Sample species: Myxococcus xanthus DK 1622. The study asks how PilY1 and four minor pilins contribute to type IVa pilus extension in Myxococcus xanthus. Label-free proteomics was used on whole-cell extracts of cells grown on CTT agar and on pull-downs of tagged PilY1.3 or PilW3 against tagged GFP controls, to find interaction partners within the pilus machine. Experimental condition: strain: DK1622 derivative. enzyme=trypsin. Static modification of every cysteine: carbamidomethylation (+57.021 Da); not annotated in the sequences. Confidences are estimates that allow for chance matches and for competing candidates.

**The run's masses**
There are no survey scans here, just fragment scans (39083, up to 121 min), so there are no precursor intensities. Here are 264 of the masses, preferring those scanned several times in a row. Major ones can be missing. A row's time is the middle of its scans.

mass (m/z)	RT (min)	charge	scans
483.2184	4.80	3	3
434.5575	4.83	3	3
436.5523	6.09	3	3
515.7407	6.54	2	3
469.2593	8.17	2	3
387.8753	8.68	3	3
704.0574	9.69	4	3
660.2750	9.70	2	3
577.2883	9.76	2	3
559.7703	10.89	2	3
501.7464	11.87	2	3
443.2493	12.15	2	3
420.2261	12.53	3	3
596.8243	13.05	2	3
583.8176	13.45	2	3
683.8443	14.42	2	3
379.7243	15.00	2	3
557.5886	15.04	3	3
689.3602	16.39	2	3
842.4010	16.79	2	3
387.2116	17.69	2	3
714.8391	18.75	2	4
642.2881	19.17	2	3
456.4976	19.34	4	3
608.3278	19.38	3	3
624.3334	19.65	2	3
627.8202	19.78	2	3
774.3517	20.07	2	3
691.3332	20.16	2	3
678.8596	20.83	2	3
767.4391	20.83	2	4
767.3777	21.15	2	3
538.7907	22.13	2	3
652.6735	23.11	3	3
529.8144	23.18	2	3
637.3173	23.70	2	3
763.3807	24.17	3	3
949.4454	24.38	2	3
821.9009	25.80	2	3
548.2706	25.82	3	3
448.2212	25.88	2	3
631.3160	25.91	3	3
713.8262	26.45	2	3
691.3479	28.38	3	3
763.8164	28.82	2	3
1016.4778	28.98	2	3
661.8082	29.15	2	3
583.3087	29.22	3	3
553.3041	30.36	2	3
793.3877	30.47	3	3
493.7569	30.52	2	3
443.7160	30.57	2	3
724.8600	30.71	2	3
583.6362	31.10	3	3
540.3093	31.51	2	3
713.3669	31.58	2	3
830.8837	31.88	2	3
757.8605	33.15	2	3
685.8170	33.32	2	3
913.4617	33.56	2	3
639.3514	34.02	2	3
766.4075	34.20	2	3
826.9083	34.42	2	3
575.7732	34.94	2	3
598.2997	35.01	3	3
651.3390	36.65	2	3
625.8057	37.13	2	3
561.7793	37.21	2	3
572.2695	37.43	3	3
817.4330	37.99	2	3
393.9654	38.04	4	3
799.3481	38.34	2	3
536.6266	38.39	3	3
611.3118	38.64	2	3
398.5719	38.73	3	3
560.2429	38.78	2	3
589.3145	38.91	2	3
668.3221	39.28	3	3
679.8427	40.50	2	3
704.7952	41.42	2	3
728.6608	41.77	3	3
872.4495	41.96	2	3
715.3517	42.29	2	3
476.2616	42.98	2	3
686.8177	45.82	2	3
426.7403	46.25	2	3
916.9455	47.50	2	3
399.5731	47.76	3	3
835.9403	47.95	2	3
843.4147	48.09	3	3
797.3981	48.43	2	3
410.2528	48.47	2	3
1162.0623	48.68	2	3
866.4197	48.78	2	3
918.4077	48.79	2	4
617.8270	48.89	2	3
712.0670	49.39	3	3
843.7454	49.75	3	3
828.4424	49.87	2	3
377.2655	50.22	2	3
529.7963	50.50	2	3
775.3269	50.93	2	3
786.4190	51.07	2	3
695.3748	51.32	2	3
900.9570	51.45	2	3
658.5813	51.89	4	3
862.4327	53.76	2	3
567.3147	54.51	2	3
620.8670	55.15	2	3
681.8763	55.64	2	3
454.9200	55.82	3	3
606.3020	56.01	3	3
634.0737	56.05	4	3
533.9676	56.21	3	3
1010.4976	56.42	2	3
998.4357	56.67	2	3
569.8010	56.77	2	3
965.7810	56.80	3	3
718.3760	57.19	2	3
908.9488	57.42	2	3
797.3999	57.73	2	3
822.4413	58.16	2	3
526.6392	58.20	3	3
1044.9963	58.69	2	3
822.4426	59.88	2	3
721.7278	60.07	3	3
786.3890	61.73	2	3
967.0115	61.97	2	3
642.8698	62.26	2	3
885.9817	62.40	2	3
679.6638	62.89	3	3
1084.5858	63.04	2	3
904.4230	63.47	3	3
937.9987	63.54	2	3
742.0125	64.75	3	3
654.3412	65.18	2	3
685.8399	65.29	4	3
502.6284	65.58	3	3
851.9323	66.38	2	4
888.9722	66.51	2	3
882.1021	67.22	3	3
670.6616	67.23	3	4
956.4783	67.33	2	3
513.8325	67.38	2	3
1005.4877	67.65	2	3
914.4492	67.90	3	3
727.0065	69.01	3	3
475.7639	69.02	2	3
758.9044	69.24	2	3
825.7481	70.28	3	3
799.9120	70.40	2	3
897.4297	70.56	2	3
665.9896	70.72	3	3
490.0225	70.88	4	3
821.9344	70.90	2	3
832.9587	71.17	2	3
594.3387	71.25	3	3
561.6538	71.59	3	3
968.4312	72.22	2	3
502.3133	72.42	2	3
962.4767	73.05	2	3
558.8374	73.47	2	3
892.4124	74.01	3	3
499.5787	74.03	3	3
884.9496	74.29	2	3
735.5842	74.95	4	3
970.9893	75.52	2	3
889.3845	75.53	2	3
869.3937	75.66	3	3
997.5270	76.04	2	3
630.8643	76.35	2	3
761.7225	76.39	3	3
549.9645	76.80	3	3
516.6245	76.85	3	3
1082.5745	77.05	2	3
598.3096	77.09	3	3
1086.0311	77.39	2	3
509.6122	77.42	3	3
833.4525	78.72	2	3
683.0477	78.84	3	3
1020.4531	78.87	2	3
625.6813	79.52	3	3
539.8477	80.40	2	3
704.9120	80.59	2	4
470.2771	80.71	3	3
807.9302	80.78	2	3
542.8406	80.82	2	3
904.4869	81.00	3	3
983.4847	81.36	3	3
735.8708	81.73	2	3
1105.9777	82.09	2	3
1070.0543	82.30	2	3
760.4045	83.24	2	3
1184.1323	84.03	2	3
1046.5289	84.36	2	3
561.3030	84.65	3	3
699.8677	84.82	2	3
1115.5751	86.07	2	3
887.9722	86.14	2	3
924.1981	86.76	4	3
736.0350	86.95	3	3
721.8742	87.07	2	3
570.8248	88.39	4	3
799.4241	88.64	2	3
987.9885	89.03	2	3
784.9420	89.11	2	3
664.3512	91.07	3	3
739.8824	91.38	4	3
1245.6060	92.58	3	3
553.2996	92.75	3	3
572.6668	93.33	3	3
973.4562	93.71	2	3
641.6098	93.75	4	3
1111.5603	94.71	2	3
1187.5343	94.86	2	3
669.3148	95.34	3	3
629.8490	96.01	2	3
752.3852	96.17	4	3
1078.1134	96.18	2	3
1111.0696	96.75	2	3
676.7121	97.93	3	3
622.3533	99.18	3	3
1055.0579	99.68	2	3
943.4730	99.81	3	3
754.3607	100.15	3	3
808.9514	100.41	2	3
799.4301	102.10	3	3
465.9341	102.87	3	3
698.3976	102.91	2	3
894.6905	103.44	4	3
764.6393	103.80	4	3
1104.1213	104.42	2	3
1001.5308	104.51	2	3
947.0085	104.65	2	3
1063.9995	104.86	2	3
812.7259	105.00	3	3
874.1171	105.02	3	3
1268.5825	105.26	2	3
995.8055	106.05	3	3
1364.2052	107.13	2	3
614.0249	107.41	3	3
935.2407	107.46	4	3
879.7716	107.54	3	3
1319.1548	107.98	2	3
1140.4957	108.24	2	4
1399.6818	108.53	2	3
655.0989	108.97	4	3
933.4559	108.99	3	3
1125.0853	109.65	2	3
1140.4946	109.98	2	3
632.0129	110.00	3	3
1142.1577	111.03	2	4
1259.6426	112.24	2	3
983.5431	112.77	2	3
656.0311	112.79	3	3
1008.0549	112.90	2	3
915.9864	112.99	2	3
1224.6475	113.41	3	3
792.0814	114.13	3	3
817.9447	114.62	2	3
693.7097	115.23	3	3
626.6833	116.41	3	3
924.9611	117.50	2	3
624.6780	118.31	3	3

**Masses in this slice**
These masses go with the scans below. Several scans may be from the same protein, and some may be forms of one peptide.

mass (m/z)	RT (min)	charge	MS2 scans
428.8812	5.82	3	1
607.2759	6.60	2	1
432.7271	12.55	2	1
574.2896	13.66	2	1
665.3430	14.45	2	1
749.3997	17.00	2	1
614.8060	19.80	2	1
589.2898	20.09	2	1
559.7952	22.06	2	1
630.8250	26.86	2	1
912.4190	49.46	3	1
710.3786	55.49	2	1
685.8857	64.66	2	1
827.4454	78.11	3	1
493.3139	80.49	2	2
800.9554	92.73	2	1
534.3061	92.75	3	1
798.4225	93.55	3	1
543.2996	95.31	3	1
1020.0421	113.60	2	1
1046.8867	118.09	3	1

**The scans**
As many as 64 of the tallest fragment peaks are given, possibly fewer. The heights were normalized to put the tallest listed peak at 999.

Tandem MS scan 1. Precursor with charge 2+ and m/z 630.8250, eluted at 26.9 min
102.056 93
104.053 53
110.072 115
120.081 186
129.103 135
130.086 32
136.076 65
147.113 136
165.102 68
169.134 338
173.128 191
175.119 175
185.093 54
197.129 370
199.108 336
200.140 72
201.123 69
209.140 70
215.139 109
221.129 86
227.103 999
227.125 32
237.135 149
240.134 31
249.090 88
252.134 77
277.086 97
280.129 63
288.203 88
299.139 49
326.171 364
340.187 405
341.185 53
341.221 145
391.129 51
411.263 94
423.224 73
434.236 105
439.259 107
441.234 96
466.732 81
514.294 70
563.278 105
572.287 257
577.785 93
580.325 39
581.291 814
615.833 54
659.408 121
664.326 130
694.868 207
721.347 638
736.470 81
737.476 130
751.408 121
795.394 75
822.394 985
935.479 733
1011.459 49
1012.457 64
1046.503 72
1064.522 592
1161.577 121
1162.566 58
Peaks accounted for:
- y1 +R, 175.12
- y4 +STA, 434.24
- y5 +E, 563.28
- y6 +T, 664.33
- y7 +G, 721.35
- y8 +T, 822.39
- y9 +L, 935.48
- y10 +E, 1064.52
- y11 +P, 1161.58
- y11^2, 581.29
- b2 +VP, 197.13
- b3 +E, 326.17
- b4 +L, 439.26
- y10-H2O, 1046.50
- y11-H2O^2, 572.29
- a2, 169.13
- a4, 411.26
- internal PE-CO, 199.11
- internal LT, 215.14
- internal PE, 227.10
- internal PEL, 340.19
- internal PELT, 441.23
- E immonium, 102.06
Interpretation: VPELTGTESTAR, firm
Protein: GYF domain-containing protein (MXAN_2752, Q1D8Q4)

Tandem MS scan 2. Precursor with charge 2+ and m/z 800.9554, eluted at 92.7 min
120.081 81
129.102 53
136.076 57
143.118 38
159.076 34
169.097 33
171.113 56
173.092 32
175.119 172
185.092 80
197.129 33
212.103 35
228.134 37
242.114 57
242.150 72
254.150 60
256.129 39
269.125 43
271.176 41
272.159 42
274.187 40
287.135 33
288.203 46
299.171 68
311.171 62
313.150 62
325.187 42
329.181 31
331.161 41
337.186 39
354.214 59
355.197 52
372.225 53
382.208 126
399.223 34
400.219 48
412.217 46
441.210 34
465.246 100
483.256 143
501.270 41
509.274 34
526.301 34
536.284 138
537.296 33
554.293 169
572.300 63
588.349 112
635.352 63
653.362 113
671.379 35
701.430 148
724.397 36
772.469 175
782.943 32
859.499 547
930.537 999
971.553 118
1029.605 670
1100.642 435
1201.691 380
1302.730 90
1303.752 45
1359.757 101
Peaks accounted for:
- y1 +R, 175.12
- y2 +V, 274.19
- y5 +NSL, 588.35
- y6 +I, 701.43
- y7 +A, 772.47
- y8 +S, 859.50
- y9 +A, 930.54
- y10 +V, 1029.61
- y11 +A, 1100.64
- y12 +T, 1201.69
- y13 +T, 1302.73
- y14 +G, 1359.76
- b3 +AGL, 242.15
- b4 +G, 299.17
- b5 +T, 400.22
- b6 +T, 501.27
- b7 +A, 572.30
- b8 +V, 671.38
- b5-H2O, 382.21
- b6-H2O, 483.26
- b7-H2O, 554.29
- b8-H2O, 653.36
- b9-H2O, 724.40
- a4, 271.18
- a5, 372.23
- internal GL-CO, 143.12
- internal GT, 159.08
- internal GL, 171.11
- internal TA, 173.09
- internal IN, 228.13
- internal LGT-H2O, 254.15
- internal LGT, 272.16
- internal GLGT, 329.18
- internal GTTA, 331.16
Interpretation: AGLGTTAVASAINSLVR, firm
Protein: FruA protein (fruA, Q1D7Q3)

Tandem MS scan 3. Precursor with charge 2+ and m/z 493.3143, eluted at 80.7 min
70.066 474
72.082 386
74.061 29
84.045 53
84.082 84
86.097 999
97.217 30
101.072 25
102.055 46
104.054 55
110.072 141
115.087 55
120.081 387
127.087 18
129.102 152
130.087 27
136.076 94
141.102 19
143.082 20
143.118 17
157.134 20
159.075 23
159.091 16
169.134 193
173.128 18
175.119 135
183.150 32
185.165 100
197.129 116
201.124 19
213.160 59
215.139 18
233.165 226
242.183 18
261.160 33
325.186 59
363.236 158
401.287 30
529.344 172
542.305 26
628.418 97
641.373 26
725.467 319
Peaks accounted for:
- y1 +R, 175.12
- y3 +LL, 401.29
- y4 +Q, 529.34
- y5 +V, 628.42
- y6 +P, 725.47
- y6^2, 363.24
- b2 +LF, 261.16
- a2, 233.17
- internal PV-CO, 169.13
- internal PV, 197.13
- internal PVQ, 325.19
- P immonium, 70.07
- V immonium, 72.08
- Q-NH3 immonium, 84.05
- L/I immonium, 86.10
- Q immonium, 101.07
- F immonium, 120.08
Interpretation: LFPVQLLR, firm
Protein: FruA protein (fruA, Q1D7Q3)

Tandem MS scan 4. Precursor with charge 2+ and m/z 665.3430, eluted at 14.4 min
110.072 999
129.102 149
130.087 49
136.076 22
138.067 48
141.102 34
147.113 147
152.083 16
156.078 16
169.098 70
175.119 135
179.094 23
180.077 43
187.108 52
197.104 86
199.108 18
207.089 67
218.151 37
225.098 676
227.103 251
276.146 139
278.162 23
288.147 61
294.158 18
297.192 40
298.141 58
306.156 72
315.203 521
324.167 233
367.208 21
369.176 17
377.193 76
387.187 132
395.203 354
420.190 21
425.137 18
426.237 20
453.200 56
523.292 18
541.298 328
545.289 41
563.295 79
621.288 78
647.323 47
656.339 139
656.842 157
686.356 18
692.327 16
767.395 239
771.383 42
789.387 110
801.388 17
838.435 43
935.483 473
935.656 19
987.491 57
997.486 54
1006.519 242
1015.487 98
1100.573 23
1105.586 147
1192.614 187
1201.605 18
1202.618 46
Peaks accounted for:
- y1 +K, 147.11
- y2 +A, 218.15
- y3 +P, 315.20
- y5 +PE, 541.30
- y7 +PE, 767.40
- y8 +A, 838.44
- y9 +P, 935.48
- y10 +A, 1006.52
- y11 +V, 1105.59
- y12 +S, 1192.61
- b2 +HS, 225.10
- b3 +V, 324.17
- b4 +A, 395.20
- b6 +PA, 563.30
- b8 +PE, 789.39
- b10 +PE, 1015.49
- y1-H2O, 129.10
- y1-NH3, 130.09
- y3-H2O, 297.19
- y4-H2O, 426.24
- y5-H2O, 523.29
- b2-H2O, 207.09
- b3-H2O, 306.16
- b4-H2O, 377.19
- b6-H2O, 545.29
- b8-H2O, 771.38
- b10-H2O, 997.49
- a2, 197.10
- a4, 367.21
- a10, 987.49
- p-H2O^2, 656.34
- internal AP-CO, 141.10
- internal AP, 169.10
- internal SV, 187.11
- internal PE-CO, 199.11
- internal PE, 227.10
- internal APE, 298.14
- internal PEPE, 453.20
- internal PAPEPE, 621.29
- H immonium, 110.07
- p-H2O^2+i, 656.84
Interpretation: HSVAPAPEPEPAK, firm
Protein: GYF domain-containing protein (MXAN_2752, Q1D8Q4)

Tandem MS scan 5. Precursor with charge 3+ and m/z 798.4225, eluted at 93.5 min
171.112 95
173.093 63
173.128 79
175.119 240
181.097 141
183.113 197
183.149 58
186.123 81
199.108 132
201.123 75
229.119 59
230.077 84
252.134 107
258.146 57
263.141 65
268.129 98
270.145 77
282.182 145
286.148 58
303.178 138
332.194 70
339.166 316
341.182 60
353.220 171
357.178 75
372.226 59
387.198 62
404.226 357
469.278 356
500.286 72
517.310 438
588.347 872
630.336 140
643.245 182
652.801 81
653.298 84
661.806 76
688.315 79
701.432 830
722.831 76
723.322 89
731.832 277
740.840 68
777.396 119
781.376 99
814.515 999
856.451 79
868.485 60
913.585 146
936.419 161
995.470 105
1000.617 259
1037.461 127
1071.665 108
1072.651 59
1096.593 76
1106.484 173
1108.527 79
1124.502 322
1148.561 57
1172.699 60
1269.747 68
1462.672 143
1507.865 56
Peaks accounted for:
- y1 +R, 175.12
- y2 +Q, 303.18
- y3 +T, 404.23
- y4 +L, 517.31
- y5 +A, 588.35
- y6 +L, 701.43
- y7 +L, 814.52
- y8 +V, 913.59
- y9 +S, 1000.62
- y11 +TA, 1172.70
- y12 +P, 1269.75
- b2 +ND, 230.08
- b5 +FEH, 643.25
- b8 +PPV, 936.42
- b9 +T, 1037.46
- b10 +S, 1124.50
- b12^2 +PT, 661.81
- b14^2 +AS, 740.84
- y3-NH3, 387.20
- y4-NH3, 500.29
- b10-H2O, 1106.48
- b12-H2O^2, 652.80
- b12-NH3^2, 653.30
- b13-H2O^2, 688.32
- b14-H2O, 1462.67
- b14-H2O^2, 731.83
- b15-H2O^2, 781.38
- internal PT-CO, 171.11
- internal TA, 173.09
- internal VT-CO, 173.13
- internal PT-H2O, 181.10
- internal VT-H2O, 183.11
- internal PT, 199.11
- internal VT, 201.12
- internal PTA-H2O, 252.13
- internal ASV, 258.15
- internal PTA, 270.15
- internal SPTA, 357.18
Interpretation: NDFEHPPVTSPTASVLLALTQR, firm
Protein: FruA protein (fruA, Q1D7Q3)

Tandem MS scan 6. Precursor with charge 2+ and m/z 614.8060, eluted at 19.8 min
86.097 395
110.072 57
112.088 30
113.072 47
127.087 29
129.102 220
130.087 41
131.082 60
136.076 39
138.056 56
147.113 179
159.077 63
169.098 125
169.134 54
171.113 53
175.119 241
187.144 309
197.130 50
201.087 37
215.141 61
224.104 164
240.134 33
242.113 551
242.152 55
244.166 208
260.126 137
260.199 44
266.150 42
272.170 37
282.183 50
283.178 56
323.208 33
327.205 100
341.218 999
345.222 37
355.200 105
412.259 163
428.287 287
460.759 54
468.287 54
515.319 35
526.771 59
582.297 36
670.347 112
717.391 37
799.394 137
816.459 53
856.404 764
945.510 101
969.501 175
Peaks accounted for:
- y1 +K, 147.11
- y2 +P, 244.17
- y3 +P, 341.22
- y4 +A, 412.26
- y6 +EE, 670.35
- y7 +E, 799.39
- y8 +G, 856.40
- y9 +L, 969.50
- b2 +AS, 159.08
- b3 +T, 260.13
- y1-H2O, 129.10
- y1-NH3, 130.09
- y3-H2O, 323.21
- y10-H2O^2, 526.77
- b3-H2O, 242.11
- b4-H2O, 355.20
- a2, 131.08
- internal AP, 169.10
- internal LG, 171.11
- internal TL-CO, 187.14
- internal TL-H2O, 197.13
- internal EA, 201.09
- internal TL, 215.14
- internal APP, 266.15
- L/I immonium, 86.10
Interpretation: ASTLGEEEAPPK, firm
Protein: GYF domain-containing protein (MXAN_2752, Q1D8Q4)

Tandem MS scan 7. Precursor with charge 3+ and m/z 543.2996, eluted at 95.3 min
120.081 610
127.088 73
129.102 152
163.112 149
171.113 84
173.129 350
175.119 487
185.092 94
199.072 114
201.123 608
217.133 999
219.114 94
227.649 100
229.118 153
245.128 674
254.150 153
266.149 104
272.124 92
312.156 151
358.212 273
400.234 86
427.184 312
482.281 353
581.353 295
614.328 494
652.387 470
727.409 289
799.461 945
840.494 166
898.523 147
Peaks accounted for:
- y1 +R, 175.12
- y4 +VHA, 482.28
- y5 +V, 581.35
- y6 +A, 652.39
- y7 +F, 799.46
- y7^2, 400.23
- y8 +V, 898.52
- b2-H2O, 199.07
- b3-H2O, 312.16
- b4-H2O, 427.18
- internal AV, 171.11
- internal SL-CO, 173.13
- internal SL, 201.12
- internal FA, 219.11
- internal LD, 229.12
- F immonium, 120.08
Interpretation: ESLDLATVFAVVHAR, good
Protein: GYF domain-containing protein (MXAN_2752, Q1D8Q4)

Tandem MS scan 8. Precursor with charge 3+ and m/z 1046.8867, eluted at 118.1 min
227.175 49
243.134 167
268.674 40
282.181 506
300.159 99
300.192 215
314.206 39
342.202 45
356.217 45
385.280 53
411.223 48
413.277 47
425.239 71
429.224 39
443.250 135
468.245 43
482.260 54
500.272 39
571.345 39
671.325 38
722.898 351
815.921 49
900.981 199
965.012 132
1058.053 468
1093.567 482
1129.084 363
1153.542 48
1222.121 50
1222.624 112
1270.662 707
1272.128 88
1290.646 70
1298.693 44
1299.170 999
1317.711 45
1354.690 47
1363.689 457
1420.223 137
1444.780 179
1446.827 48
Peaks accounted for:
- y14, 1444.78
- y14^2, 722.90
- y16^2 +AD, 815.92
- y18^2 +GL, 900.98
- y19^2 +Q, 965.01
- y20^2 +W, 1058.05
- y21^2 +A, 1093.57
- y22^2 +A, 1129.08
- y23^2 +W, 1222.12
- y24^2 +P, 1270.66
- y25^2 +G, 1299.17
- y26^2 +E, 1363.69
- y27^2 +L, 1420.22
- b3 +VSI, 300.19
- b4 +L, 413.28
- y25-NH3^2, 1290.65
- y26-H2O^2, 1354.69
- b3-H2O, 282.18
- a4, 385.28
- internal IL, 227.18
- internal LE, 243.13
- internal SIL, 314.21
- internal ILE, 356.22
- internal SILE, 443.25
- y23^2+i, 1222.62
Interpretation: VSILEGPWAAWQGLADGLRGEGVQVSSVTR, good
Protein: FruA protein (fruA, Q1D7Q3)

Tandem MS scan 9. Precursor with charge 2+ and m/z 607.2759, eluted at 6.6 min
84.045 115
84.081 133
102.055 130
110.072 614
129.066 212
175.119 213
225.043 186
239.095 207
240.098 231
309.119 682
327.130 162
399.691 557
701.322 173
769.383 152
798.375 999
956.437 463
Peaks accounted for:
- y1 +R, 175.12
- y6, 701.32
- y7 +P, 798.38
- y7^2, 399.69
- y9 +SA, 956.44
- b2-H2O, 240.10
- b3-H2O, 327.13
- a1, 102.06
- E-H2O immonium, 84.05
Interpretation: EQSAPPQEGDR, good
Protein: GYF domain-containing protein (MXAN_2752, Q1D8Q4)

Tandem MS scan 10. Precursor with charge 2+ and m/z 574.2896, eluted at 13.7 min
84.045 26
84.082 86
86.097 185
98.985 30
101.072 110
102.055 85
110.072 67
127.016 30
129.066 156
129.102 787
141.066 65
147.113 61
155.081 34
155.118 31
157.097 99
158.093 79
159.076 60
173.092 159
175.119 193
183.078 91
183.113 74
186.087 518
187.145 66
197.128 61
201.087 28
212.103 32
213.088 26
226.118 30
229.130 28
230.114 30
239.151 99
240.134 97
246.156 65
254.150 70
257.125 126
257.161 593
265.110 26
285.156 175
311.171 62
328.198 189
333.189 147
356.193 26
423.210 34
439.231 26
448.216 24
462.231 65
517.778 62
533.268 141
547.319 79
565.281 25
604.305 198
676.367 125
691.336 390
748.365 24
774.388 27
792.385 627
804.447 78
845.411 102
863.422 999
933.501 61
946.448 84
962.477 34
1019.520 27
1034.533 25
Peaks accounted for:
- y1 +R, 175.12
- y2 +A, 246.16
- y3 +S, 333.19
- y4 +E, 462.23
- y5 +A, 533.27
- y6 +A, 604.31
- y7 +S, 691.34
- y8 +T, 792.39
- y9 +A, 863.42
- y11 +GV, 1019.52
- b2 +GA, 129.07
- b3 +G, 186.09
- b4 +V, 285.16
- b5 +A, 356.19
- y2-NH3, 229.13
- y9-H2O, 845.41
- y9-H2O^2, 423.21
- b6-H2O, 439.23
- a2, 101.07
- a3, 158.09
- a4, 257.16
- a5, 328.20
- p-H2O^2, 565.28
- internal GV-CO, 129.10
- internal SA-H2O, 141.07
- internal AT-H2O, 155.08
- internal GV, 157.10
- internal SA, 159.08
- internal AT, 173.09
- internal AE-H2O, 183.08
- internal AE, 201.09
- internal SAA-H2O, 212.10
- internal SAA, 230.11
- E-H2O immonium, 84.05
- E immonium, 102.06
Interpretation: GAGVATSAAESAR, firm
Protein: GYF domain-containing protein (MXAN_2752, Q1D8Q4)

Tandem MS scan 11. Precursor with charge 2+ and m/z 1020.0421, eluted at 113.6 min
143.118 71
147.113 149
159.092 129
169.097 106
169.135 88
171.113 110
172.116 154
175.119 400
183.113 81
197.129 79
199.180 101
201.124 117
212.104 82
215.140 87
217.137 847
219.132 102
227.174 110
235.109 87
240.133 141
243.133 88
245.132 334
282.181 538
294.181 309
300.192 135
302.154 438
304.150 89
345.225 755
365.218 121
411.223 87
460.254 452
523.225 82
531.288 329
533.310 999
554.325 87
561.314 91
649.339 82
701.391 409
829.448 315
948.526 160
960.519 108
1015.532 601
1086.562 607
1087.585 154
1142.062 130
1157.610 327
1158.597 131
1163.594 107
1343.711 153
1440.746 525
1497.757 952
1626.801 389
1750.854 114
Peaks accounted for:
- y1 +R, 175.12
- y3 +GL, 345.23
- y4 +D, 460.25
- y5 +A, 531.29
- y7 +GL, 701.39
- y8 +Q, 829.45
- y9 +W, 1015.53
- y10 +A, 1086.56
- y11 +A, 1157.61
- y13 +PW, 1440.75
- y14 +G, 1497.76
- y15 +E, 1626.80
- b3 +VSI, 300.19
- b2-H2O, 169.10
- b3-H2O, 282.18
- internal GL-CO, 143.12
- internal GL, 171.11
- internal SI-H2O, 183.11
- internal IL-CO, 199.18
- internal SI, 201.12
- internal LE-CO, 215.14
- internal IL, 227.17
- internal LE, 243.13
- W immonium, 159.09
Interpretation: VSILEGPWAAWQGLADGLR, firm
Protein: FruA protein (fruA, Q1D7Q3)

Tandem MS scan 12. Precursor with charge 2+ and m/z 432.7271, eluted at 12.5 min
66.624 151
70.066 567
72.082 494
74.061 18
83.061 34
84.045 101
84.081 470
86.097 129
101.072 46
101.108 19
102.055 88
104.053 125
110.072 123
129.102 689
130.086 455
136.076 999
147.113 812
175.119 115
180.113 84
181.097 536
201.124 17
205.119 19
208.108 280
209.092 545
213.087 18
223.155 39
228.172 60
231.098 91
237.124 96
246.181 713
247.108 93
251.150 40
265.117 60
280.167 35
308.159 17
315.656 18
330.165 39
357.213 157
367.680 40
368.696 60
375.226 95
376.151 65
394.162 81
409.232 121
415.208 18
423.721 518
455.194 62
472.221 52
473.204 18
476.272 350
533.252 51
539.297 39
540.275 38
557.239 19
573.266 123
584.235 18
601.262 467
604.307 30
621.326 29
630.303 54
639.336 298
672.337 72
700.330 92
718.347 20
Peaks accounted for:
- y1 +K, 147.11
- y2 +V, 246.18
- y3 +E, 375.23
- y4 +T, 476.27
- y5 +Y, 639.34
- y6^2 +P, 368.70
- b6, 718.35
- y1-H2O, 129.10
- y1-NH3, 130.09
- y2-H2O, 228.17
- y3-H2O, 357.21
- y5-H2O, 621.33
- b2-H2O, 208.11
- b2-NH3, 209.09
- b4-H2O, 472.22
- b4-NH3, 473.20
- b5-H2O, 601.26
- b6-H2O, 700.33
- a1, 101.07
- p-H2O^2, 423.72
- internal TE-H2O, 213.09
- internal TE, 231.10
- internal YT-CO, 237.12
- internal YT-H2O, 247.11
- internal YT, 265.12
- internal TEV, 330.17
- internal YTE-H2O, 376.15
- internal YTE, 394.16
- P immonium, 70.07
- V immonium, 72.08
- T immonium, 74.06
- E-H2O immonium, 84.05
- K-NH3 immonium, 84.08
- K immonium, 101.11
- E immonium, 102.06
- Y immonium, 136.08
Interpretation: QPYTEVK, good

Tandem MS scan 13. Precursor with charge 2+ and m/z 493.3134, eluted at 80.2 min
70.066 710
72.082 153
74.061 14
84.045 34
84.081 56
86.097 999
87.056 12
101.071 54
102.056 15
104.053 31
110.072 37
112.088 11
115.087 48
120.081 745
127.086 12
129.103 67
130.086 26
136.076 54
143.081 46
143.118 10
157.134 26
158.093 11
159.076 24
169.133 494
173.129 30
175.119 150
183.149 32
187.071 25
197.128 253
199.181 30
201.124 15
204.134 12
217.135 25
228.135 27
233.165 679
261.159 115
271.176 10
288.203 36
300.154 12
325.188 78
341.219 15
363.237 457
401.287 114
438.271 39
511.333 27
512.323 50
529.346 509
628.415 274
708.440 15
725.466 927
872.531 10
The same precursor as scan 3. The peaks in common include scan 3's b2, y1, y3, y4, y5, y6 and y6^2.
Peaks accounted for:
- y1 +R, 175.12
- y2 +L, 288.20
- y3 +L, 401.29
- y4 +Q, 529.35
- y5 +V, 628.42
- y6 +P, 725.47
- y6^2, 363.24
- y7 +F, 872.53
- b2 +LF, 261.16
- y1-NH3, 158.09
- y2-NH3, 271.18
- y4-H2O, 511.33
- y4-NH3, 512.32
- y6-NH3, 708.44
- a2, 233.17
- internal PV-CO, 169.13
- internal PV, 197.13
- internal VQ, 228.14
- internal PVQ, 325.19
- internal VQL, 341.22
- internal PVQL, 438.27
- P immonium, 70.07
- V immonium, 72.08
- Q-NH3 immonium, 84.05
- L/I immonium, 86.10
- Q immonium, 101.07
- R-NH3 immonium, 112.09
- F immonium, 120.08
Interpretation: LFPVQLLR, firm
Protein: FruA protein (fruA, Q1D7Q3)

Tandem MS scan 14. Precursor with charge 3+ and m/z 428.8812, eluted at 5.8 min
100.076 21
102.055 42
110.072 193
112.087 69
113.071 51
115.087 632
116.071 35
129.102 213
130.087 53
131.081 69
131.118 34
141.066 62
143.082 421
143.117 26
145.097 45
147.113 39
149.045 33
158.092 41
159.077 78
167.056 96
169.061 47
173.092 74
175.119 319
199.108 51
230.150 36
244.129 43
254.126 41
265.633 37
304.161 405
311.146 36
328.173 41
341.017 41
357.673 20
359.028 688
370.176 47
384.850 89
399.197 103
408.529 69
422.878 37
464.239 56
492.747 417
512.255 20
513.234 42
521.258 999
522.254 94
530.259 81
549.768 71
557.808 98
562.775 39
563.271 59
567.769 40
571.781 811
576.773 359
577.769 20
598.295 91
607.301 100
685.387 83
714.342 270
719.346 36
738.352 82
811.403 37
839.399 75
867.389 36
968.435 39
Peaks accounted for:
- y1 +R, 175.12
- y2 +E, 304.16
- y4 +PE, 530.26
- y4^2, 265.63
- y6 +PS, 714.34
- y6^2, 357.67
- y8^2 +GR, 464.24
- y9^2 +G, 492.75
- y10^2 +G, 521.26
- y11^2 +T, 571.78
- y12^2 +A, 607.30
- b2 +AA, 143.08
- b3 +T, 244.13
- y1-NH3, 158.09
- y4-NH3, 513.23
- y11-H2O^2, 562.78
- y11-NH3^2, 563.27
- y12-H2O^2, 598.30
- b9-NH3, 738.35
- a2, 115.09
- p-H2O^3, 422.88
- internal TG-CO, 131.08
- internal TG-H2O, 141.07
- internal AT-CO, 145.10
- internal TG, 159.08
- internal AT, 173.09
- internal GGGR, 328.17
- E immonium, 102.06
- R-NH3 immonium, 112.09
Interpretation: AATGGGRPSPEER, firm
Protein: GYF domain-containing protein (MXAN_2752, Q1D8Q4)

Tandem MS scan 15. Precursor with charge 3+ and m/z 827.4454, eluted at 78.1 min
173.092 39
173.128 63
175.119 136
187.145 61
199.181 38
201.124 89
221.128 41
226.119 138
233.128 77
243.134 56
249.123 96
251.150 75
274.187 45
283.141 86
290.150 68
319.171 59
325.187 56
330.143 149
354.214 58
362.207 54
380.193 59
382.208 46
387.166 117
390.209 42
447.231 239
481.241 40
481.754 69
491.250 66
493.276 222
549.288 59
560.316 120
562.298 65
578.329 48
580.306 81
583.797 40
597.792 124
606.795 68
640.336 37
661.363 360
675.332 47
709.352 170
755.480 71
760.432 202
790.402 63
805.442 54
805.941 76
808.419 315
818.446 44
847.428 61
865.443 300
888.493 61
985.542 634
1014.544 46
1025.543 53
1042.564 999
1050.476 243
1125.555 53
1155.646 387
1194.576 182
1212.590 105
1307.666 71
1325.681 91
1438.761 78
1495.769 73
Peaks accounted for:
- y1 +R, 175.12
- y3 +GS, 319.17
- y4 +A, 390.21
- y5 +G, 447.23
- y6 +I, 560.32
- y7 +T, 661.36
- y8 +V, 760.43
- y9 +Q, 888.49
- y10 +P, 985.54
- y10^2, 493.28
- y11 +G, 1042.56
- y12 +I, 1155.65
- y12^2, 578.33
- b2 +LH, 251.15
- b3 +E, 380.19
- b4 +T, 481.24
- b5 +V, 580.31
- b6 +E, 709.35
- b7 +V, 808.42
- b8 +G, 865.44
- b9^2 +P, 481.75
- b10 +Y, 1125.56
- b11 +S, 1212.59
- b11^2, 606.80
- b12 +I, 1325.68
- b13 +I, 1438.76
- b14 +G, 1495.77
- y11-NH3, 1025.54
- b5-H2O, 562.30
- b8-H2O, 847.43
- b11-H2O, 1194.58
- b11-H2O^2, 597.79
- b12-H2O, 1307.67
- internal TV-CO, 173.13
- internal TV, 201.12
- internal PQ, 226.12
- internal GPQ, 283.14
- internal PQV, 325.19
- internal GPQV, 382.21
Interpretation: LHETVEVGPYSIIGPQVTIGAGSR, firm
Protein: Acyl-[acyl-carrier-protein]--UDP-N-acetylglucosamine O-acyltransferase (lpxA, Q1D387)
Probably co-isolated: TFLEIPYDELEER, 2+, precursor 827.41. Ions: b2 249.12, b3 362.21, b4 491.25, y5 675.33, y8 1050.48

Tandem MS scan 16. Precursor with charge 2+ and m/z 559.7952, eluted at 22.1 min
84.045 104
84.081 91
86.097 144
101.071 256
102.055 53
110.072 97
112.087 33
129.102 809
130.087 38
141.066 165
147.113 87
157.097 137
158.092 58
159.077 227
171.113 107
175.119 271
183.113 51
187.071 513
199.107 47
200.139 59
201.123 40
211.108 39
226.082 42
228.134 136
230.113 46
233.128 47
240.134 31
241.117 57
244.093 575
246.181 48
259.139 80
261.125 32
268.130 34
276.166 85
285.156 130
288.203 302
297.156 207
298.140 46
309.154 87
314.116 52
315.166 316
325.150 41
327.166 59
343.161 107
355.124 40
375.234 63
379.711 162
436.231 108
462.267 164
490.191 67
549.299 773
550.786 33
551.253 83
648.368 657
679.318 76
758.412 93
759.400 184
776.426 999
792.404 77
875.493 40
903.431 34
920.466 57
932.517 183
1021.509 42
Peaks accounted for:
- y1 +R, 175.12
- y2 +T, 276.17
- y3 +V, 375.23
- y4 +S, 462.27
- y5 +S, 549.30
- y6 +V, 648.37
- y7 +Q, 776.43
- y8 +V, 875.49
- y9 +G, 932.52
- b2 +GE, 187.07
- b3 +G, 244.09
- b4 +V, 343.16
- y1-NH3, 158.09
- y2-NH3, 259.14
- y7-H2O, 758.41
- y7-NH3, 759.40
- y7-H2O^2, 379.71
- b3-H2O, 226.08
- b4-H2O, 325.15
- a2, 159.08
- a4, 315.17
- p-H2O^2, 550.79
- internal GV-CO, 129.10
- internal GV, 157.10
- internal VT-H2O, 183.11
- internal VQ-CO, 200.14
- internal VT, 201.12
- internal VQ, 228.13
- internal GVQ, 285.16
- E-H2O immonium, 84.05
- Q immonium, 101.07
- E immonium, 102.06
- R-NH3 immonium, 112.09
Interpretation: GEGVQVSSVTR, firm
Protein: FruA protein (fruA, Q1D7Q3)

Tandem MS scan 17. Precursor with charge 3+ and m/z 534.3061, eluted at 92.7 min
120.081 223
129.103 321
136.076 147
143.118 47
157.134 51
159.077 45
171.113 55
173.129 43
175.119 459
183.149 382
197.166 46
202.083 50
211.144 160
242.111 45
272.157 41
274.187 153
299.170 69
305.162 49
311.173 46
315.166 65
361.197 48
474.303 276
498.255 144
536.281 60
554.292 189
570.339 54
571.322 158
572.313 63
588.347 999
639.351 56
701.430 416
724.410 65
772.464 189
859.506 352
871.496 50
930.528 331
The same neutral mass as scan 2, at another charge and at about the same time. Recurring here: scan 2's b7, y1, y2, y5, y6, y7, y8 and y9.
Peaks accounted for:
- y1 +R, 175.12
- y2 +V, 274.19
- y4 +SL, 474.30
- y5 +N, 588.35
- y6 +I, 701.43
- y7 +A, 772.46
- y8 +S, 859.51
- y9 +A, 930.53
- b4, 299.17
- b7 +TTA, 572.31
- y5-H2O, 570.34
- y5-NH3, 571.32
- b7-H2O, 554.29
- b9-H2O, 724.41
- internal GL-CO, 143.12
- internal GT, 159.08
- internal GL, 171.11
- internal NS, 202.08
- internal INS, 315.17
Interpretation: AGLGTTAVASAINSLVR, firm
Protein: FruA protein (fruA, Q1D7Q3)

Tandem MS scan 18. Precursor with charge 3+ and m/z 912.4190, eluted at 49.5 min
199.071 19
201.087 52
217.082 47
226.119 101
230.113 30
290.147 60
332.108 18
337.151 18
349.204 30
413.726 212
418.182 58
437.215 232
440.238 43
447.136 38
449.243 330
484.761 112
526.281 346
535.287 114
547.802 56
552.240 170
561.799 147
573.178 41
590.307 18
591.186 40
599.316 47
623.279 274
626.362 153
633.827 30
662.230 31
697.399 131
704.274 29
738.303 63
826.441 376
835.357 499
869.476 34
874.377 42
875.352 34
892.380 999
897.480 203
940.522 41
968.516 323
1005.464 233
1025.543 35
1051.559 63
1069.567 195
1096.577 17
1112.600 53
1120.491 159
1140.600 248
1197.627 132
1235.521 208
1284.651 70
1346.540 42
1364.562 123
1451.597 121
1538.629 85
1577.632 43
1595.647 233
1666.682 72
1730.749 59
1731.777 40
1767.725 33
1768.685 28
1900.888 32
Peaks accounted for:
- y2 +DR, 290.15
- y3 +F, 437.22
- y4 +D, 552.24
- y5 +A, 623.28
- y6 +D, 738.30
- y7 +P, 835.36
- y7^2, 418.18
- y8 +G, 892.38
- y9 +L, 1005.46
- y10 +D, 1120.49
- y11 +D, 1235.52
- y12 +E, 1364.56
- y13 +S, 1451.60
- y14 +S, 1538.63
- y15 +G, 1595.65
- y16 +A, 1666.68
- y17 +T, 1767.73
- b6, 626.36
- b7 +A, 697.40
- b7^2, 349.20
- b8 +E, 826.44
- b8^2, 413.73
- b9 +A, 897.48
- b9^2, 449.24
- b10 +A, 968.52
- b10^2, 484.76
- b11 +T, 1069.57
- b11^2, 535.29
- b12 +A, 1140.60
- b13 +G, 1197.63
- b13^2, 599.32
- b14 +S, 1284.65
- b20, 1900.89
- y8-H2O, 874.38
- y8-NH3, 875.35
- y12-H2O, 1346.54
- y15-H2O, 1577.63
- b9-H2O^2, 440.24
- b11-H2O, 1051.56
- b11-H2O^2, 526.28
- b12-H2O^2, 561.80
- b13-H2O^2, 590.31
- b14-H2O^2, 633.83
- a10, 940.52
- a12, 1112.60
- internal SE-H2O, 199.07
- internal AE, 201.09
- internal SE, 217.08
- internal TAG, 230.11
- internal SED, 332.11
- internal SEDD, 447.14
Interpretation: RPATTVAEAATAGSSEDDLGPDADFDR, firm
Protein: GYF domain-containing protein (MXAN_2752, Q1D8Q4)

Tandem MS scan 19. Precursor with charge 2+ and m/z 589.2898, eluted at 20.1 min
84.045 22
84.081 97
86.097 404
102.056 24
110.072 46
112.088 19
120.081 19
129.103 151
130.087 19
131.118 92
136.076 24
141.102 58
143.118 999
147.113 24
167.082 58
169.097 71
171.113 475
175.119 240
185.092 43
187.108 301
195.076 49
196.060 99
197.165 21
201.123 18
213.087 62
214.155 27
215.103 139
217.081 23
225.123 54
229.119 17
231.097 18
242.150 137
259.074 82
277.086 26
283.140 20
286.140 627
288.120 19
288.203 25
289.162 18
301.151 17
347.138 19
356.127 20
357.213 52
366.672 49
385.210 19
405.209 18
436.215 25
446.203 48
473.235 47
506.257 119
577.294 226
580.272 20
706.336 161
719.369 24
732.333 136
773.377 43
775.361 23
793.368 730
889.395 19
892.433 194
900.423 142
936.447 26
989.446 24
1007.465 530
Peaks accounted for:
- y1 +R, 175.12
- y3 +TE, 405.21
- y4 +T, 506.26
- y5 +A, 577.29
- y6 +E, 706.34
- y7 +S, 793.37
- y8 +V, 892.43
- y9 +D, 1007.47
- b2 +AV, 171.11
- b3 +D, 286.14
- b4 +V, 385.21
- y7-H2O, 775.36
- y9-H2O, 989.45
- a2, 143.12
- a4, 357.21
- internal VS-H2O, 169.10
- internal VS, 187.11
- internal TE-H2O, 213.09
- internal VD, 215.10
- internal SE, 217.08
- internal TE, 231.10
- internal SEA, 288.12
- E-H2O immonium, 84.05
- E immonium, 102.06
- R-NH3 immonium, 112.09
Interpretation: AVDVSEATTER, firm
Protein: GYF domain-containing protein (MXAN_2752, Q1D8Q4)

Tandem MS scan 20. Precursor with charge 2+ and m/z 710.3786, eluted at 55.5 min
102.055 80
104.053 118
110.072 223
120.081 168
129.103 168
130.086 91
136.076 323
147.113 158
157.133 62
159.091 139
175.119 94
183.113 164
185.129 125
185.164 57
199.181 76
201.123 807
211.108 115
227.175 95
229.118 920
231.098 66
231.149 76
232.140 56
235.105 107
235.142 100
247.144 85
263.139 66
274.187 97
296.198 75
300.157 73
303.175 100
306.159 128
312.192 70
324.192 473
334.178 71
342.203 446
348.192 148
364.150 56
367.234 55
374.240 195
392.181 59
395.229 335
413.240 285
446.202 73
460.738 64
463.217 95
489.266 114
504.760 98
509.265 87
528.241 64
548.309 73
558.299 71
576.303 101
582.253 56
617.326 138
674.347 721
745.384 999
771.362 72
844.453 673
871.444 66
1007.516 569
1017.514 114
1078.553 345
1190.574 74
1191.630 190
Peaks accounted for:
- y1 +K, 147.11
- y3 +NL, 374.24
- y4 +D, 489.27
- y6 +GA, 617.33
- y7 +G, 674.35
- y8 +A, 745.38
- y9 +V, 844.45
- y10 +Y, 1007.52
- y11 +A, 1078.55
- y12 +L, 1191.63
- b2 +EV, 229.12
- b3 +L, 342.20
- b4 +A, 413.24
- b5 +Y, 576.30
- y1-H2O, 129.10
- y1-NH3, 130.09
- b2-H2O, 211.11
- b3-H2O, 324.19
- b4-H2O, 395.23
- a1, 102.06
- a2, 201.12
- a5, 548.31
- internal LA-CO, 157.13
- internal LA, 185.13
- internal AY, 235.11
- internal YV-CO, 235.14
- internal YV, 263.14
- internal AYV, 334.18
- internal LAY, 348.19
- Y immonium, 136.08
Interpretation: EVLAYVAGGADNLK, firm
Protein: FruA protein (fruA, Q1D7Q3)

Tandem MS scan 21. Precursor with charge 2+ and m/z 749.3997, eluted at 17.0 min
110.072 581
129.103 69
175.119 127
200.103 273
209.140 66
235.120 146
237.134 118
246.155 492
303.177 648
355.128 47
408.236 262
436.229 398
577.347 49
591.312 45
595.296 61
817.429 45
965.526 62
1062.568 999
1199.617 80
Peaks accounted for:
- y1 +R, 175.12
- y2 +A, 246.16
- y5 +HPD, 595.30
- y10, 1062.57
- y11 +H, 1199.62
- b2 +AQ, 200.10
- b4 +VH, 436.23
- y11-H2O^2, 591.31
- a4, 408.24
- internal VH-CO, 209.14
- internal HP, 235.12
- internal VH, 237.13
- H immonium, 110.07
Interpretation: AQVHPTAVVHPDAR, firm
Protein: Acyl-[acyl-carrier-protein]--UDP-N-acetylglucosamine O-acyltransferase (lpxA, Q1D387)

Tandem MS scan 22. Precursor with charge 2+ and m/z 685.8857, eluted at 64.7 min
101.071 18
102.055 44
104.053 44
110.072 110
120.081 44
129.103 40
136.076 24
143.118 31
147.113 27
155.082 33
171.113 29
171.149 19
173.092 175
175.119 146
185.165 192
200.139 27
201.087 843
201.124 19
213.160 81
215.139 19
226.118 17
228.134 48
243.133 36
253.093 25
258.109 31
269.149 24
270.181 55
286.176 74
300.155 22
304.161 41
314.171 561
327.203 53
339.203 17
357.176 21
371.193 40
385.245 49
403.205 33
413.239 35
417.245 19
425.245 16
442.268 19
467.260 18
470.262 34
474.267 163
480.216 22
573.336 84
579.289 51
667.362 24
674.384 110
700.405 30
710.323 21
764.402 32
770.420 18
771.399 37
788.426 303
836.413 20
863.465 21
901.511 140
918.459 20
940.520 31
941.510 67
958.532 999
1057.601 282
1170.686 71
Peaks accounted for:
- y1 +R, 175.12
- y2 +E, 304.16
- y3 +L, 417.25
- y4 +G, 474.27
- y5 +V, 573.34
- y6 +T, 674.38
- y7 +N, 788.43
- y8 +L, 901.51
- y9 +G, 958.53
- y10 +V, 1057.60
- y11 +L, 1170.69
- b2 +AE, 201.09
- b3 +L, 314.17
- b4 +V, 413.24
- b5 +G, 470.26
- y7-H2O, 770.42
- y7-NH3, 771.40
- y9-H2O, 940.52
- y9-NH3, 941.51
- a2, 173.09
- a3, 286.18
- a4, 385.25
- a5, 442.27
- internal GL-CO, 143.12
- internal GL, 171.11
- internal LV-CO, 185.17
- internal LN-CO, 200.14
- internal TV, 201.12
- internal LV, 213.16
- internal EL-CO, 215.14
- internal LN, 228.13
- internal EL, 243.13
- internal LVG, 270.18
- internal GLE, 300.16
- E immonium, 102.06
Interpretation: AELVGLNTVGLER, firm
Protein: Acyl-[acyl-carrier-protein]--UDP-N-acetylglucosamine O-acyltransferase (lpxA, Q1D387)

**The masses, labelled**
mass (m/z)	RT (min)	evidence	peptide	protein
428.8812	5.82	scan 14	AATGGGRPSPEER	GYF domain-containing protein (Q1D8Q4)
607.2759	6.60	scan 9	EQSAPPQEGDR	GYF domain-containing protein (Q1D8Q4)
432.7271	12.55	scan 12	QPYTEVK	-
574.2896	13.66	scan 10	GAGVATSAAESAR	GYF domain-containing protein (Q1D8Q4)
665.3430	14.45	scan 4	HSVAPAPEPEPAK	GYF domain-containing protein (Q1D8Q4)
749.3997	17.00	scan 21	AQVHPTAVVHPDAR	lpxA
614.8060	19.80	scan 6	ASTLGEEEAPPK	GYF domain-containing protein (Q1D8Q4)
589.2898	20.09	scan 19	AVDVSEATTER	GYF domain-containing protein (Q1D8Q4)
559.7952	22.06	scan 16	GEGVQVSSVTR	fruA
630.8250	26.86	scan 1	VPELTGTESTAR	GYF domain-containing protein (Q1D8Q4)
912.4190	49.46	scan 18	RPATTVAEAATAGSSEDDLGPDADFDR	GYF domain-containing protein (Q1D8Q4)
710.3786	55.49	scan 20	EVLAYVAGGADNLK	fruA
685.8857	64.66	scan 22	AELVGLNTVGLER	lpxA
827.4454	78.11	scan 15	LHETVEVGPYSIIGPQVTIGAGSR	lpxA
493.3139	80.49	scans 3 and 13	LFPVQLLR	fruA
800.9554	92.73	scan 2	AGLGTTAVASAINSLVR	fruA
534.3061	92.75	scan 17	AGLGTTAVASAINSLVR	fruA
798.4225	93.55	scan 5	NDFEHPPVTSPTASVLLALTQR	fruA
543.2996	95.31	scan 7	ESLDLATVFAVVHAR	GYF domain-containing protein (Q1D8Q4)
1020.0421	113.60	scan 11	VSILEGPWAAWQGLADGLR	fruA
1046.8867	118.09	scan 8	VSILEGPWAAWQGLADGLRGEGVQVSSVTR	fruA

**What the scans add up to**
- Scans 1, 4, 6, 7, 9, 10, 14, 18 and 19: 9 peptides of GYF domain-containing protein (MXAN_2752, Q1D8Q4). These scans cover residues 95-106, 196-206, 410-422, 449-473, 496-535, 563-577 and 587-597 of its 654 residues.
- Scans 2, 3, 5, 8, 11, 13, 16, 17 and 20: 7 peptides of FruA protein (fruA, Q1D7Q3). These scans cover residues 10-39, 118-134, 138-167 and 170-183 of its 229 residues.
- Scans 15, 21 and 22: 3 peptides of Acyl-[acyl-carrier-protein]--UDP-N-acetylglucosamine O-acyltransferase (lpxA, Q1D387). These scans cover residues 2-39 and 188-200 of its 258 residues.